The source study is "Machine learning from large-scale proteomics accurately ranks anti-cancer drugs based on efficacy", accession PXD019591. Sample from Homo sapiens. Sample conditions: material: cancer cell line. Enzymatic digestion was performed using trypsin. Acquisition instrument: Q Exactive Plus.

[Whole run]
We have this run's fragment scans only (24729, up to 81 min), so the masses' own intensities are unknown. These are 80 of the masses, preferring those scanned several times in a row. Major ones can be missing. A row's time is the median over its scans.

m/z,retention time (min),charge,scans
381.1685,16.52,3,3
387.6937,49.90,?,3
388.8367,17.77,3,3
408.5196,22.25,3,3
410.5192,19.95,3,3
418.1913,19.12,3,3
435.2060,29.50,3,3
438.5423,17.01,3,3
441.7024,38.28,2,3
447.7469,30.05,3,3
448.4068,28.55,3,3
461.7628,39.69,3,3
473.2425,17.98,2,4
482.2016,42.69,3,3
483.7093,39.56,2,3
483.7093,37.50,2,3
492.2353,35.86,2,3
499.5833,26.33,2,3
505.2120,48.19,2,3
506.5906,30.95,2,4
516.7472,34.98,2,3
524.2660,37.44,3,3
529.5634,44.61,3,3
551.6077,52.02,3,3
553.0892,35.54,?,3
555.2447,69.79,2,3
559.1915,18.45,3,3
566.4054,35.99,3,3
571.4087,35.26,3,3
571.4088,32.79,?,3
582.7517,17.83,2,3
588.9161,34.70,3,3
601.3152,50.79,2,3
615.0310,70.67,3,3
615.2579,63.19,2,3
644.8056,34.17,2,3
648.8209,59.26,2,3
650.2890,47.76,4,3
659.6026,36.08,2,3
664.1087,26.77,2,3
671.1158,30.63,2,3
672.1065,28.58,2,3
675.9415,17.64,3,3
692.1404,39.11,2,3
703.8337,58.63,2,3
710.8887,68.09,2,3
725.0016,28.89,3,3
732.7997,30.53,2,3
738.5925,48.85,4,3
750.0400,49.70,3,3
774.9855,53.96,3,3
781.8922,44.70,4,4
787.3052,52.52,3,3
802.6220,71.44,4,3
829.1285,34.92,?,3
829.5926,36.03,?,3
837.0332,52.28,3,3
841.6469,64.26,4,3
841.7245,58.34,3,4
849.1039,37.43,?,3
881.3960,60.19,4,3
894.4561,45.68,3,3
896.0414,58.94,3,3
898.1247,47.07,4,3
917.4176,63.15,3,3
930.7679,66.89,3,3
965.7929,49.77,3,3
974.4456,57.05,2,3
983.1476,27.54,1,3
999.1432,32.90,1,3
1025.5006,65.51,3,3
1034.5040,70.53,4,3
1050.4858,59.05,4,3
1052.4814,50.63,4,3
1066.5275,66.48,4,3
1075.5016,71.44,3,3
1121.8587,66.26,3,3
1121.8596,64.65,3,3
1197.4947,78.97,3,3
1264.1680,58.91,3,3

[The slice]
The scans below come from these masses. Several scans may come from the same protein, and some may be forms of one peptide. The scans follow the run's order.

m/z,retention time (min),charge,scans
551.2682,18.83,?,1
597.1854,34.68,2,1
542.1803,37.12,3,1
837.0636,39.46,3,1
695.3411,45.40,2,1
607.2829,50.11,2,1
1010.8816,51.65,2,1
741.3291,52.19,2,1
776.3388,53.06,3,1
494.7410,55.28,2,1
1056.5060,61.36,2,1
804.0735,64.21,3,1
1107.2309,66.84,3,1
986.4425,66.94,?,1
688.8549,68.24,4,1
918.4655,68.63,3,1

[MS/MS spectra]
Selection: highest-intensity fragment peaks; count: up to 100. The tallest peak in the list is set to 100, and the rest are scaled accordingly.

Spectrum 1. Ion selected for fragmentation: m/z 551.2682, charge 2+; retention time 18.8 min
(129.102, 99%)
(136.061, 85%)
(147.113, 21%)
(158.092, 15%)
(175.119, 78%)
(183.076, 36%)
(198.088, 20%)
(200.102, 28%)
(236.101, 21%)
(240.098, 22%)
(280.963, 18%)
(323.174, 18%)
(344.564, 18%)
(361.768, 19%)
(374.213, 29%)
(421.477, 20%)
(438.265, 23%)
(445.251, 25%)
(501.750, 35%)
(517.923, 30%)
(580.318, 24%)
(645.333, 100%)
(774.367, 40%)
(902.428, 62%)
Explained peaks:
175.119  y1
374.213  y3
445.251  y4
645.333  y6
323.174  y6(2+)
774.367  y7
902.428  y8
200.102  b2
158.092  y1-17
183.076  b2-17
Call: AQQEAEAAQR
How sure: 99%
Protein: Tubulin-folding cofactor B (TBCB, Q99426)

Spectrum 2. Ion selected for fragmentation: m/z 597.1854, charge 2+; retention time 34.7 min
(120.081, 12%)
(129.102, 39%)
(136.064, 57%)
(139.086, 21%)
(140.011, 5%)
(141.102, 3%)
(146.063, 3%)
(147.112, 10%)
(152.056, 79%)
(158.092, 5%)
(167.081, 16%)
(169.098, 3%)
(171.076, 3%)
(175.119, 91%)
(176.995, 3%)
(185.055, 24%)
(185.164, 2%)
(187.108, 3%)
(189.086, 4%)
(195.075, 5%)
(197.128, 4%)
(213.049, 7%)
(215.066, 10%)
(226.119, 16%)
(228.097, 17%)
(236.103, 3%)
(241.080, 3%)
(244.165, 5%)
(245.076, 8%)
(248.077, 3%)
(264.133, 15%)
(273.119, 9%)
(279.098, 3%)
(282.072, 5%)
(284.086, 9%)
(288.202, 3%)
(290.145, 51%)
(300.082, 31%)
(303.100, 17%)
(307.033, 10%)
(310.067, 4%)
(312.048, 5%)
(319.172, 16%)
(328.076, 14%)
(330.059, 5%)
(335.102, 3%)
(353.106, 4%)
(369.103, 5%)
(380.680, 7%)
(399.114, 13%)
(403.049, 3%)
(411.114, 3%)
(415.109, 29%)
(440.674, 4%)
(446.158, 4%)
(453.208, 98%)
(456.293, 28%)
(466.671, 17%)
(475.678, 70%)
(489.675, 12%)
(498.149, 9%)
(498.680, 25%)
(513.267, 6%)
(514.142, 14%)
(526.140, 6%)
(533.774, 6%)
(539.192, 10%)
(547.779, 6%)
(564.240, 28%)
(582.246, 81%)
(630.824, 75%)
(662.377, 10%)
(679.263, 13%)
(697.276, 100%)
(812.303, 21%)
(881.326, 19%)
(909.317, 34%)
Explained peaks:
175.119  y1
290.145  y2
453.208  y3
582.246  y4
697.276  y5
812.303  y6
215.066  b2
158.092  y1-17
273.119  y2-17
564.240  y4-18
679.263  y5-18
881.326  y7-98
498.680  y8-98(2+)
284.086  b3-98
399.114  b4-98
514.142  b5-98
245.076  internal DE
279.098  internal YD
Call: (ac)-GDS(ph)DDEYDR
How sure: 99%
Protein: Serrate RNA effector molecule homolog (SRRT, Q9BXP5)

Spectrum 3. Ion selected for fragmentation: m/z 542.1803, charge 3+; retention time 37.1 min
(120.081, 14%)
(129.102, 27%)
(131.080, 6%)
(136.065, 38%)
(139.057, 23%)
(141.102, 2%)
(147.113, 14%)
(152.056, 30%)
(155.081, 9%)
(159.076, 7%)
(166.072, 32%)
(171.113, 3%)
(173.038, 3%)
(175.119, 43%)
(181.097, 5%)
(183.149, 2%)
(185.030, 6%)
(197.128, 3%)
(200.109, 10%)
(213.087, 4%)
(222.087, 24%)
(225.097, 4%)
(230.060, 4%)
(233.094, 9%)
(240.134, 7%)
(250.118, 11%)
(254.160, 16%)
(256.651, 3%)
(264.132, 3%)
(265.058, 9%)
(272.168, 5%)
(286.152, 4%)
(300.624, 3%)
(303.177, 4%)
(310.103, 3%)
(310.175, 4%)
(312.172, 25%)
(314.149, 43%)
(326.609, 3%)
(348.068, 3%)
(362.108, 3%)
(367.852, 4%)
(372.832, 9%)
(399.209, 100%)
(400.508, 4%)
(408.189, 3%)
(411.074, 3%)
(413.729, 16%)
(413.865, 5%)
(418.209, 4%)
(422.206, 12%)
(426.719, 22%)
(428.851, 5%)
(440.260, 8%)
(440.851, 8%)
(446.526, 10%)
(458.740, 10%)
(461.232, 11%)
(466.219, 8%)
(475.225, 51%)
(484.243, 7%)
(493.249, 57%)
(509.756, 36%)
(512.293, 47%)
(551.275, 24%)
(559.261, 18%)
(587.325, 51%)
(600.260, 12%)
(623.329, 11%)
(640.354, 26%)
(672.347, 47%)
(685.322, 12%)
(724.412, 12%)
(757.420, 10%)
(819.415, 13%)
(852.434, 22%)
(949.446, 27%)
Explained peaks:
175.119  y1
399.209  y3
200.109  y3(2+)
512.293  y4
256.651  y4(2+)
640.354  y5
852.434  y7
426.719  y7(2+)
372.832  y9(3+)
623.329  y5-17
418.209  y7-17(2+)
461.232  y8-98(2+)
509.756  y9-98(2+)
600.260  y10-98(2+)
230.060  b2-98
411.074  b3-98
362.108  internal PS(ph)P
Call: S(ph)C(cam)T(ph)PS(ph)PDQISHR
How sure: 99%
Protein: Zinc finger CCCH-type antiviral protein 1 (ZC3HAV1, Q7Z2W4)

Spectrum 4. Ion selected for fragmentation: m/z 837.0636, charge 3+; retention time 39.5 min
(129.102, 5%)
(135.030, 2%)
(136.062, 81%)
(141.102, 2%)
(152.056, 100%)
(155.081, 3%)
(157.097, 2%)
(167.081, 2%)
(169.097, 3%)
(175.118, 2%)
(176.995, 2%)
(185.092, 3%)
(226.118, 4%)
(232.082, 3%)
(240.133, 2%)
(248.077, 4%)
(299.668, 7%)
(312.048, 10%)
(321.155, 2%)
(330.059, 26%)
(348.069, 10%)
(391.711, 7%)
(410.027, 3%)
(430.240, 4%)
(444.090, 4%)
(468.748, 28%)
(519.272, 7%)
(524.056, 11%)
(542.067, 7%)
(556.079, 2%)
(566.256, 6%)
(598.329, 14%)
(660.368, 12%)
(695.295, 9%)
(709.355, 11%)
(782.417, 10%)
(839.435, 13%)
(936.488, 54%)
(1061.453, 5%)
Explained peaks: none made
Call: no peptide assigned

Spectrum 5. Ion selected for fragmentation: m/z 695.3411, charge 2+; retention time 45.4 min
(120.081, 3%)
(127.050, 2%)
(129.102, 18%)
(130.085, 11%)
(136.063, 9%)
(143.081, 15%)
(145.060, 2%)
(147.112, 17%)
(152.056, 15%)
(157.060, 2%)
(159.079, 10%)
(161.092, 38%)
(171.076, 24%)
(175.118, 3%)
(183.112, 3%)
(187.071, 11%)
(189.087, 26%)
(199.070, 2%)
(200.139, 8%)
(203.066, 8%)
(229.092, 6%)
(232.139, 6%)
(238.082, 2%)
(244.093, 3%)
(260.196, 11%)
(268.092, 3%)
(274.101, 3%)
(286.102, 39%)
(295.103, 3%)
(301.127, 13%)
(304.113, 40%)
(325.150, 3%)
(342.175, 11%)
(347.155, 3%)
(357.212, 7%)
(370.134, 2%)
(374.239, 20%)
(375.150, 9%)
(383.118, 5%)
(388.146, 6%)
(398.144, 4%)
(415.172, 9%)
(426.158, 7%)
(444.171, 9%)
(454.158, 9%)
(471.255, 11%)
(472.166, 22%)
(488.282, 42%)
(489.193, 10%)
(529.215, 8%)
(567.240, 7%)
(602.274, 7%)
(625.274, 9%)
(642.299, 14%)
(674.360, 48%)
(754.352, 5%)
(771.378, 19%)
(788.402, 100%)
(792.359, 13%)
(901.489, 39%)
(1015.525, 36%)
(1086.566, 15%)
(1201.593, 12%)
Explained peaks:
147.112  y1
260.196  y2
374.239  y3
488.282  y4
674.360  y5
788.402  y6
901.489  y7
1015.525  y8
1086.566  y9
1201.593  y10
189.087  b2
304.113  b3
375.150  b4
489.193  b5
602.274  b6
129.102  y1-18
130.085  y1-17
357.212  y3-17
471.255  y4-17
771.378  y6-17
171.076  b2-18
286.102  b3-18
472.166  b5-17
161.092  a2
347.155  a4
187.071  internal DA
203.066  internal SD
229.092  internal NN
274.101  internal SDA
301.127  internal NW
342.175  internal NIN
388.146  internal SDAN
415.172  internal NWN
529.215  internal NWNN
Call: TSDANINWNNLK
How sure: 99%
Protein: Serotransferrin (TF, Q29443, Bos taurus), a common contaminant

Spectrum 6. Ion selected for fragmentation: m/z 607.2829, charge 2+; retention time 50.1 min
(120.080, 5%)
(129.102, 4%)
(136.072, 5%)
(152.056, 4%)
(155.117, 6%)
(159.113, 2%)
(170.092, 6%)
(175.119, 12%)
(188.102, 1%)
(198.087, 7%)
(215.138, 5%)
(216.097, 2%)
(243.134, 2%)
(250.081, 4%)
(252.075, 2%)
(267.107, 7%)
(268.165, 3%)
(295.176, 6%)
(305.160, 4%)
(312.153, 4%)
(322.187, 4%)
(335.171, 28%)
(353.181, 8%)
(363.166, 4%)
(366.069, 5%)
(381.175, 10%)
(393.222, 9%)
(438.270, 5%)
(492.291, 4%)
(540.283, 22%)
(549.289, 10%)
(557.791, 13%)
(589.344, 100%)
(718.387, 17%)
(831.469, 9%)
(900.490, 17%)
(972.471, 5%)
Explained peaks:
175.119  y1
322.187  y2
393.222  y3
492.291  y4
589.344  y5
295.176  y5(2+)
718.387  y6
831.469  y7
216.097  b2
305.160  y2-17
900.490  y8-98
198.087  b2-18
366.069  b3-17
188.102  a2
215.138  internal LE-28
243.134  internal LE
268.165  internal PVA
120.080  imm(F)
Call: QSS(ph)LEPVAFR
How sure: 95%
Protein: Isoform 3 of Coronin-7 (CORO7, P57737-3) (or a close relative)

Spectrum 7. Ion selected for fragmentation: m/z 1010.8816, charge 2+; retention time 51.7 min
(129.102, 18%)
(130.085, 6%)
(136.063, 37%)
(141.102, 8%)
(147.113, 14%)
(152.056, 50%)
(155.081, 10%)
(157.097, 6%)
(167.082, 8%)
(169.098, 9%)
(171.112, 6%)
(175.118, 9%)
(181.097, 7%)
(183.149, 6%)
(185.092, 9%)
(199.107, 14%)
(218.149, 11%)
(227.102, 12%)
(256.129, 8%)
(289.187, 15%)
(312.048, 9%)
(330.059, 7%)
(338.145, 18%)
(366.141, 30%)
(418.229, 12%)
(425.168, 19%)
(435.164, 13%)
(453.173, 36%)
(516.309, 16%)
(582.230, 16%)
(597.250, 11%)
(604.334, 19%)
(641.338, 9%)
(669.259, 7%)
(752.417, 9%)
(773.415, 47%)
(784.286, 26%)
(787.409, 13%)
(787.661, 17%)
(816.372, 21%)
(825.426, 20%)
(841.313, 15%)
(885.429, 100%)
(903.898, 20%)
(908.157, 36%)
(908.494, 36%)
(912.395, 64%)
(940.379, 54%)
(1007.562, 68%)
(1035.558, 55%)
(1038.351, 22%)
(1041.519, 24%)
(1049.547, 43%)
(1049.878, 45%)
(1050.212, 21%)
Explained peaks:
147.113  y1
218.149  y2
289.187  y3
418.229  y4
604.334  y6
366.141  b3
453.173  b4
1038.351  b9
129.102  y1-18
130.085  y1-17
885.429  y9-98
1041.519  y11-98
435.164  b4-18
582.230  b5-18
669.259  b6-98
784.286  b7-98
841.313  b8-98
940.379  b9-98
338.145  a3
Call: (ac)-ADHSFS(ph)DGVPS(ph)DSVEAAK
How sure: 90%
Competing matches: (ac)-ADHS(ph)FSDGVPS(ph)DSVEAAK (confidence 5%)
Too few site-determining ions to place the modification firmly.
Protein: Nucleosome assembly protein 1-like 4 (NAP1L4, Q99733)

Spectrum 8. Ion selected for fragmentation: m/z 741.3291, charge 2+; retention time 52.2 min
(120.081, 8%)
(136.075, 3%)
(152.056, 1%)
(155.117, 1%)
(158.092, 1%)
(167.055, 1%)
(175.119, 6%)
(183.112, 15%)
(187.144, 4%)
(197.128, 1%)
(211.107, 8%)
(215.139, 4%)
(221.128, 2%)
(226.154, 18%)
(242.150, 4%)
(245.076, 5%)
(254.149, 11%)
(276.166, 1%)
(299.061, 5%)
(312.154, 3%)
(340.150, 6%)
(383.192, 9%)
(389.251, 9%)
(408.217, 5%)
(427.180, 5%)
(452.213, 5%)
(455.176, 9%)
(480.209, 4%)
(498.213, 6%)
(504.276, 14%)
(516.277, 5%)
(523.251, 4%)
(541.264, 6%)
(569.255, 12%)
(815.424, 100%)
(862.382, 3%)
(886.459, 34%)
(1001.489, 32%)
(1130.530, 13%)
Explained peaks:
175.119  y1
276.166  y2
389.251  y3
504.276  y4
815.424  y7
408.217  y7(2+)
886.459  y8
1001.489  y9
1130.530  y10
158.092  y1-17
254.149  b3-98
383.192  b4-98
498.213  b5-98
569.255  b6-98
187.144  internal LT-28
197.128  internal PV
215.139  internal LT
245.076  internal ED
312.154  internal PVD
427.180  internal PVDD
Call: AS(ph)LEDAPVDDLTR
How sure: 99%
Protein: Zinc finger CCCH-type antiviral protein 1 (ZC3HAV1, Q7Z2W4)

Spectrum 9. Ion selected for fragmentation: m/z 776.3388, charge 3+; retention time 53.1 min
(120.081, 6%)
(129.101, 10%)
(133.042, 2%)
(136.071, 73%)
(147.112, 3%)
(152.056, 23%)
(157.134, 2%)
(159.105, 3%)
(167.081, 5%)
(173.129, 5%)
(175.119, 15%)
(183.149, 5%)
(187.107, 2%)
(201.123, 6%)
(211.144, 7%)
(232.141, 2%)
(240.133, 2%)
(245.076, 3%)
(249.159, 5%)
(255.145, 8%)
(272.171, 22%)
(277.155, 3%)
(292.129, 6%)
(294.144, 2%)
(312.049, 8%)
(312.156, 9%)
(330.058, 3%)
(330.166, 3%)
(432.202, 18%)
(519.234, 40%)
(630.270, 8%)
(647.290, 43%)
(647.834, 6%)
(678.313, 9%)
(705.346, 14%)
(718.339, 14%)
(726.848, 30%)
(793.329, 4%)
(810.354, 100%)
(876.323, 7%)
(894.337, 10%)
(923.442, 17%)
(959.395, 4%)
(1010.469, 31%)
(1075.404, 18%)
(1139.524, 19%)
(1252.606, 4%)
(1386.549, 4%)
Explained peaks:
175.119  y1
272.171  y2
432.202  y3
519.234  y4
647.290  y5
810.354  y6
923.442  y7
1010.469  y8
1139.524  y9
1252.606  y10
1075.404  b9
255.145  y2-17
630.270  y5-17
793.329  y6-17
894.337  b8-18
1386.549  b12-18
173.129  internal SL-28
201.123  internal SL
249.159  internal YL-28
277.155  internal YL
292.129  internal YQ
312.156  internal LES-18
330.166  internal LES
133.042  imm(C(cam))
Call: KNS(ph)NVDSSYLESLYQSC(cam)PR
How sure: 40%
Competing matches: KNSNVDS(ph)SYLESLYQSC(cam)PR (confidence 30%); KNSNVDSSY(ph)LESLYQSC(cam)PR (confidence 15%); KNSNVDSS(ph)YLESLYQSC(cam)PR (confidence 10%)
Too few site-determining ions to place the modification firmly.
Protein: Zinc finger CCCH-type antiviral protein 1 (ZC3HAV1, Q7Z2W4)

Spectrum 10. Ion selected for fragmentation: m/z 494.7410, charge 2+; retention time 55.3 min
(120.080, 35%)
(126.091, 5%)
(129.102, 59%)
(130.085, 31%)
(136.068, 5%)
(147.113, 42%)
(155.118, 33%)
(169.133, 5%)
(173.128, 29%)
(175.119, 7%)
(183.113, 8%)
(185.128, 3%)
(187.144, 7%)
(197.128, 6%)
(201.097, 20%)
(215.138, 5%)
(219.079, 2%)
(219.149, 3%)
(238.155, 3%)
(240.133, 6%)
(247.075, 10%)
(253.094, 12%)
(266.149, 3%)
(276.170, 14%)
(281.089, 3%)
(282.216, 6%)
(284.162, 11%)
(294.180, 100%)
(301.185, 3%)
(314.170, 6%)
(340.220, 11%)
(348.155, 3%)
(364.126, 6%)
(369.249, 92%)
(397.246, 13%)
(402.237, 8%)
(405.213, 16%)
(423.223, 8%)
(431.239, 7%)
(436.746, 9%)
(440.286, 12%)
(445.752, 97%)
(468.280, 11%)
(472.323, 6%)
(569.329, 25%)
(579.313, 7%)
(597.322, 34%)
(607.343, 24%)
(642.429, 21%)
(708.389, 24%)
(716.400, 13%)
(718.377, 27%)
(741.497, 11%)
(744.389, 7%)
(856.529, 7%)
Explained peaks:
147.113  y1
294.180  y2
423.223  y3
607.343  y5
708.389  y6
281.089  b2
129.102  y1-18
130.085  y1-17
276.170  y2-18
405.213  y3-18
402.237  y7-18(2+)
183.113  b2-98
284.162  b3-98
364.126  b3-18
397.246  b4-98
468.280  b5-98
597.322  b6-98
744.389  b7-98
253.094  a2
445.752  prec-98(2+)
185.128  internal IA
187.144  internal LT-28
197.128  internal LT-18
215.138  internal LT
314.170  internal IAE
348.155  internal AEF
120.080  imm(F)
Call: S(ph)LTIAEFK
How sure: 99%
Protein: Tubulin-folding cofactor B (TBCB, Q99426)

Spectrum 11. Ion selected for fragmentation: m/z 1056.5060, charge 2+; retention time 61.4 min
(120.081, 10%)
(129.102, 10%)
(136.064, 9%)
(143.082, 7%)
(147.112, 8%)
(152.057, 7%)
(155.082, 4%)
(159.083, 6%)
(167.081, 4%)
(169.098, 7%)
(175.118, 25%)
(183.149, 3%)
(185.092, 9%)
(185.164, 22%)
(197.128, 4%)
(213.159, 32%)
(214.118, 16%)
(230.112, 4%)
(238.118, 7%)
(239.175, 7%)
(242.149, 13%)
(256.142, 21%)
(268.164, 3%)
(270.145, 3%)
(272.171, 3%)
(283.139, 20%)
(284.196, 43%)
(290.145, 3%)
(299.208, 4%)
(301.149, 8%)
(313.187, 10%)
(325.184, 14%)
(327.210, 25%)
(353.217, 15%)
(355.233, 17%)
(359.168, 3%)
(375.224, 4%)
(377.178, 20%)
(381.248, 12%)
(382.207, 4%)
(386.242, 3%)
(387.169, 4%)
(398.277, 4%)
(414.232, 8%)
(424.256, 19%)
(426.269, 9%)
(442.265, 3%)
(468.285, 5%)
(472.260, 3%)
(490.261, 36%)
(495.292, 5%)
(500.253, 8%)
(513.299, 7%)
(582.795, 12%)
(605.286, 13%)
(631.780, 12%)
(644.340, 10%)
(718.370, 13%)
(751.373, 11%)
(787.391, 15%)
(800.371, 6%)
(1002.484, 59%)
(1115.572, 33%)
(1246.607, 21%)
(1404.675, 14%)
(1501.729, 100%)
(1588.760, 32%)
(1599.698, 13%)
Explained peaks:
175.118  y1
290.145  y2
377.178  y3
490.261  y4
605.286  y5
718.370  y6
1599.698  y14
213.159  b2
284.196  b3
355.233  b4
426.269  b5
513.299  b6
359.168  y3-18
787.391  y7-98
1002.484  y9-98
1115.572  y10-98
1246.607  y11-98
1404.675  y13-98
1501.729  y14-98
751.373  y14-98(2+)
1588.760  y15-98
495.292  b6-18
185.164  a2
398.277  a5
143.082  internal AA
167.081  internal SP-18
185.092  internal SP
214.118  internal AAA
230.112  internal AAS
242.149  internal VAA
301.149  internal AAAS
313.187  internal VAAA
387.169  internal PSAM
500.253  internal PSAML
Call: LVAAASPSAMLSQS(ph)LDLSDR
How sure: 90%
Competing matches: LVAAASPSAMLS(ph)QSLDLSDR (confidence 5%)
Too few site-determining ions to place the modification firmly.
Protein: Unconventional myosin-IXb (MYO9B, Q13459)

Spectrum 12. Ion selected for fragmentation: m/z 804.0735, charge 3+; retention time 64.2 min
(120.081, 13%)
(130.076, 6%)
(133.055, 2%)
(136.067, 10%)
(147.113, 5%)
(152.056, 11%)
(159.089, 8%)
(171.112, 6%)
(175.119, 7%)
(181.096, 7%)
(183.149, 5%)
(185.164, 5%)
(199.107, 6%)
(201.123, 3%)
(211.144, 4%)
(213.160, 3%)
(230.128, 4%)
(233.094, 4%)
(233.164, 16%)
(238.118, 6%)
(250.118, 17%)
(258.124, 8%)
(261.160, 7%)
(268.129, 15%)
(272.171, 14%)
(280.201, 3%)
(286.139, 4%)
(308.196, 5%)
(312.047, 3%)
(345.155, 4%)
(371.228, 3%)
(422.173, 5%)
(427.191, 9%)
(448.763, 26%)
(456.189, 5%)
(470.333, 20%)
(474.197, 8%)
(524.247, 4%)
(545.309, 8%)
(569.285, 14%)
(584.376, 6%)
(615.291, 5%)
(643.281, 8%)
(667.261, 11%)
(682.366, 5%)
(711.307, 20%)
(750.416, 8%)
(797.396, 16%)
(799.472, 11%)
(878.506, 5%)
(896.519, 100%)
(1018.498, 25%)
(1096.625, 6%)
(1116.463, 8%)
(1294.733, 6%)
Explained peaks:
147.113  y1
470.333  y4
584.376  y5
799.472  y7
896.519  y8
448.763  y8(2+)
1096.625  y10
1294.733  y12
258.124  b2
345.155  b3
474.197  b4
878.506  y8-18
456.189  b4-18
711.307  b7-98
1018.498  b10-98
230.128  a2
171.112  internal PT-28
181.096  internal PT-18
183.149  internal PL-28
199.107  internal PT
201.123  internal SL
211.144  internal PL
268.129  internal PTS-18
286.139  internal PTS
308.196  internal PPL
427.191  internal PSQN
524.247  internal PSQNP
643.281  internal PGT(ph)PPL
159.089  imm(W)
Call: WASEPGT(ph)PPLPTSLPSQNPILK
How sure: 99%
Protein: Serrate RNA effector molecule homolog (SRRT, Q9BXP5)

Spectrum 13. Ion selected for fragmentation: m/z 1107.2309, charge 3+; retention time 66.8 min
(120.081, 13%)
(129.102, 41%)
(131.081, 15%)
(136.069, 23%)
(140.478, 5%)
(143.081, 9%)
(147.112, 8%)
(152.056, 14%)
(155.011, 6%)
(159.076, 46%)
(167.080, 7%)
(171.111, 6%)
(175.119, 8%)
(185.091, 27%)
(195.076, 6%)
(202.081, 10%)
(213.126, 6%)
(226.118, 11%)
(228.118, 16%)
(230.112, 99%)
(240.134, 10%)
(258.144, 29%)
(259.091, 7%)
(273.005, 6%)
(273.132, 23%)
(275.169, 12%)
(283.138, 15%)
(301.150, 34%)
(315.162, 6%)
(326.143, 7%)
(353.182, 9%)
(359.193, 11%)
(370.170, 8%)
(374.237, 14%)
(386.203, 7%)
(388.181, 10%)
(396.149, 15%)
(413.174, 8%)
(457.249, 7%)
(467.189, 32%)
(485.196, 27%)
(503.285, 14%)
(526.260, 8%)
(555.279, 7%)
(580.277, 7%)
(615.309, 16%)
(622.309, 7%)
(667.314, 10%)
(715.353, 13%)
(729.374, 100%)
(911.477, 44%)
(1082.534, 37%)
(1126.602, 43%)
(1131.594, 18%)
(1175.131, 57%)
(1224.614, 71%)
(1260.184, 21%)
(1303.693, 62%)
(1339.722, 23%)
Explained peaks:
147.112  y1
275.169  y2
374.237  y3
503.285  y4
729.374  y6
1224.614  y21(2+)
159.076  b2
230.112  b3
301.150  b4
388.181  b5
615.309  b7
129.102  y1-18
258.144  y2-17
911.477  y8-98
1126.602  y10-98
1339.722  y12-98
283.138  b4-18
370.170  b5-18
485.196  b6-17
131.081  a2
143.081  internal AA
171.111  internal GL
202.081  internal SN
259.091  internal EE
315.162  internal SNL
386.203  internal ASNL
Call: SAAASNLSGLSLQEAQQILNVSKLS(ph)PEEVQK
How sure: 90%
Protein: Isoform 3 of Coronin-7 (CORO7, P57737-3) (or a close relative)

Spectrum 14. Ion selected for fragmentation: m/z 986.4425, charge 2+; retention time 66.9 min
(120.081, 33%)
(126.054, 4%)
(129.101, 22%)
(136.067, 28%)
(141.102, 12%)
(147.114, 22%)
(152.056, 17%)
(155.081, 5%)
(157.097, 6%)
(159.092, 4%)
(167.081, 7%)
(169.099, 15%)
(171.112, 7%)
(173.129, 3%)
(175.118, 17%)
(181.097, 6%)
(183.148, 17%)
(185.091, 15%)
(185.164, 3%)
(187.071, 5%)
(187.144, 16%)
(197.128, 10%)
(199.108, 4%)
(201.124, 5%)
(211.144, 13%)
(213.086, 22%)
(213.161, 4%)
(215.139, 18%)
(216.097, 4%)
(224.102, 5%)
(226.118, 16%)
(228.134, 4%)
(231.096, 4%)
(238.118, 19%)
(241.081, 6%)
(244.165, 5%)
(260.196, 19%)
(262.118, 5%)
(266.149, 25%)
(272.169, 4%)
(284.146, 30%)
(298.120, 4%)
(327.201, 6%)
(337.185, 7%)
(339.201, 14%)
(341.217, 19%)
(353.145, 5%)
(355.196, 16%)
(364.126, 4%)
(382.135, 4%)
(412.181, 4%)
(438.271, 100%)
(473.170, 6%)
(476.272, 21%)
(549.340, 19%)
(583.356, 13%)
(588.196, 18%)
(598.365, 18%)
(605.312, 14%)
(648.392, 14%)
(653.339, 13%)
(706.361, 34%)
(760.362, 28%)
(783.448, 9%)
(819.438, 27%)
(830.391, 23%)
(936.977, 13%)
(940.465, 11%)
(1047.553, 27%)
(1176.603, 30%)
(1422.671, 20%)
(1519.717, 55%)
Explained peaks:
147.114  y1
260.196  y2
476.272  y4
605.312  y5
706.361  y6
819.438  y7
1047.553  y9
1176.603  y10
1422.671  y12
1519.717  y13
760.362  y13(2+)
215.139  b2
382.135  b3
129.101  y1-18
830.391  y15-98(2+)
197.128  b2-18
364.126  b3-18
355.196  b4-98
187.144  a2
473.170  internal PDME
588.196  internal PDMED
Call: ITS(ph)APDMEDILTESEIK
How sure: 95%
Protein: Translin-associated protein X (TSNAX, Q99598)

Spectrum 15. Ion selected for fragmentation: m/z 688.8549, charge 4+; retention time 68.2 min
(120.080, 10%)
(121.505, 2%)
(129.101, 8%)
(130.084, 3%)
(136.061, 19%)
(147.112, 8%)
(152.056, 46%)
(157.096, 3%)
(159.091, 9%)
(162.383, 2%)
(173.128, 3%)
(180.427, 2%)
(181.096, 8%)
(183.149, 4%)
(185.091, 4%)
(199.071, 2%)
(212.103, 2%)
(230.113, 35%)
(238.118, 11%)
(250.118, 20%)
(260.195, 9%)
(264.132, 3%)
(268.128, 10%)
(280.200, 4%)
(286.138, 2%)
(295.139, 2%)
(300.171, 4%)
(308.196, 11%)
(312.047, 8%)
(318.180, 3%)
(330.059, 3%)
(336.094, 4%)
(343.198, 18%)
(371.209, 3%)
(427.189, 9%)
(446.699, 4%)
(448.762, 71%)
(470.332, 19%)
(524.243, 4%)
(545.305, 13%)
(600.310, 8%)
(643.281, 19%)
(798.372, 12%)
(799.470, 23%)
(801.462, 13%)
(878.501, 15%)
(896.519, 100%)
Explained peaks:
147.112  y1
260.195  y2
470.332  y4
799.470  y7
896.519  y8
448.762  y8(2+)
801.462  y15(2+)
230.113  b2
343.198  b3
600.310  b5
129.101  y1-18
878.501  y8-18
212.103  b2-18
798.372  b7-18
157.096  internal PS-28
185.091  internal PS
268.128  internal PTS-18
286.138  internal PTS
300.171  internal LW
308.196  internal PPL
336.094  internal PGT(ph)
371.209  internal LWA
427.189  internal PSQN
524.243  internal PSQNP
643.281  internal PGT(ph)PPL
159.091  imm(W)
Call: TQLWASEPGT(ph)PPLPTSLPSQNPILK
How sure: 45%
Competing matches: TQLWAS(ph)EPGTPPLPTSLPSQNPILK (confidence 45%); anything else (confidence 10%)
Too few site-determining ions to place the modification firmly.
Protein: Serrate RNA effector molecule homolog (SRRT, Q9BXP5)

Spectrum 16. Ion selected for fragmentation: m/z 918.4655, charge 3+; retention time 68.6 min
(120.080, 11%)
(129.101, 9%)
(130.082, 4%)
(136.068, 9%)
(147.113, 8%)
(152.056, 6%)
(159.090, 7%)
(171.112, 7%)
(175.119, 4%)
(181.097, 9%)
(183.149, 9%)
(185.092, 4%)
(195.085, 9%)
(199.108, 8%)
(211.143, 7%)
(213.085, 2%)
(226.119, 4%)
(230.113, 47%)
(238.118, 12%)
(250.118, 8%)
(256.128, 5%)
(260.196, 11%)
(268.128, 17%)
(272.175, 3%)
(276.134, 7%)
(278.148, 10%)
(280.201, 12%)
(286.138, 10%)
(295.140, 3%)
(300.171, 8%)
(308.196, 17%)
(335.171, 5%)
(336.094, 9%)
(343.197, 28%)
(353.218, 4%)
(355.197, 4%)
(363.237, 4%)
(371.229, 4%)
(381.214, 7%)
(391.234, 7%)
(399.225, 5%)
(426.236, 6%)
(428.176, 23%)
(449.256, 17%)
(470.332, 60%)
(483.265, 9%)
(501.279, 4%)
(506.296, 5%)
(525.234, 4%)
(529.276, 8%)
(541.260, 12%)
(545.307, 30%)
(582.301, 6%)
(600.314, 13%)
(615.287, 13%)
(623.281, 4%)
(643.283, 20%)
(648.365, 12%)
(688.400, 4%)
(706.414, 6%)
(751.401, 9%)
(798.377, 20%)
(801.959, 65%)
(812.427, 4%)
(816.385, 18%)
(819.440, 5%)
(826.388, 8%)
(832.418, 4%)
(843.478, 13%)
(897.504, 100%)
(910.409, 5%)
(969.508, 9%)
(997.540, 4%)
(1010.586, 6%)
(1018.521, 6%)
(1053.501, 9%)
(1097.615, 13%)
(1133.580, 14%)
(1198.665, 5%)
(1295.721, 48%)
Explained peaks:
147.113  y1
260.196  y2
470.332  y4
969.508  y18(2+)
230.113  b2
343.197  b3
529.276  b4
600.314  b5
816.385  b7
129.101  y1-18
843.478  y16-98(2+)
213.085  b2-17
582.301  b5-18
798.377  b7-18
1053.501  b10-18
501.279  a4
238.118  internal PGT-18
256.128  internal PGT
268.128  internal PTS-18
286.138  internal PTS
308.196  internal PPL
399.225  internal LPTS
506.296  internal PPLPT
159.090  imm(W)
Call: TQLWASEPGTPPLPTSLPS(ph)QN(deam)PILK
How sure: 75%
Competing matches: TQLWASEPGTPPLPTSLPS(ph)Q(deam)NPILK (confidence 15%)
Protein: Serrate RNA effector molecule homolog (SRRT, Q9BXP5)

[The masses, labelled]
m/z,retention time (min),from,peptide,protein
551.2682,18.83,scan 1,AQQEAEAAQR,TBCB
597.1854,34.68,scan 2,(ac)-GDS(ph)DDEYDR,SRRT
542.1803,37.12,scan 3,S(ph)C(cam)T(ph)PS(ph)PDQISHR,ZC3HAV1
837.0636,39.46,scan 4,no label,-
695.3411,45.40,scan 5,TSDANINWNNLK,"TF of Bos taurus, a contaminant"
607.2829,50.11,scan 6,QSS(ph)LEPVAFR,CORO7 (or a close relative)
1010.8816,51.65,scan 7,(ac)-ADHSFS(ph)DGVPS(ph)DSVEAAK (site uncertain),NAP1L4
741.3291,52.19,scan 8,AS(ph)LEDAPVDDLTR,ZC3HAV1
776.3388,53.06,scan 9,KNS(ph)NVDSSYLESLYQSC(cam)PR (site uncertain),ZC3HAV1
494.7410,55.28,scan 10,S(ph)LTIAEFK,TBCB
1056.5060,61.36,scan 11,LVAAASPSAMLSQS(ph)LDLSDR (site uncertain),MYO9B
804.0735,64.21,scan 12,WASEPGT(ph)PPLPTSLPSQNPILK,SRRT
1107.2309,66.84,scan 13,SAAASNLSGLSLQEAQQILNVSKLS(ph)PEEVQK,CORO7 (or a close relative)
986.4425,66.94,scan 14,ITS(ph)APDMEDILTESEIK,TSNAX
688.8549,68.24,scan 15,TQLWASEPGT(ph)PPLPTSLPSQNPILK (site uncertain),SRRT
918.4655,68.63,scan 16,TQLWASEPGTPPLPTSLPS(ph)QN(deam)PILK (uncertain),SRRT

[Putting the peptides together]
- Scans 1 and 10: 2 peptides of Tubulin-folding cofactor B (TBCB, Q99426). These scans cover residues 31-38 and 139-148 of its 244 residues.
- Scans 2, 12, 15 and 16: 3 peptides of Serrate RNA effector molecule homolog (SRRT, Q9BXP5). These scans cover residues 2-10 and 535-559 of its 876 residues.
- Scans 3, 8 and 9: 3 peptides of Zinc finger CCCH-type antiviral protein 1 (ZC3HAV1, Q7Z2W4). These scans cover residues 271-295 and 629-647 of its 902 residues.
- Scans 6 and 13: 2 peptides of Isoform 3 of Coronin-7 (CORO7, P57737-3). These scans cover residues 805-814 and 968-998 of its 1048 residues. Each could also come from a close relative.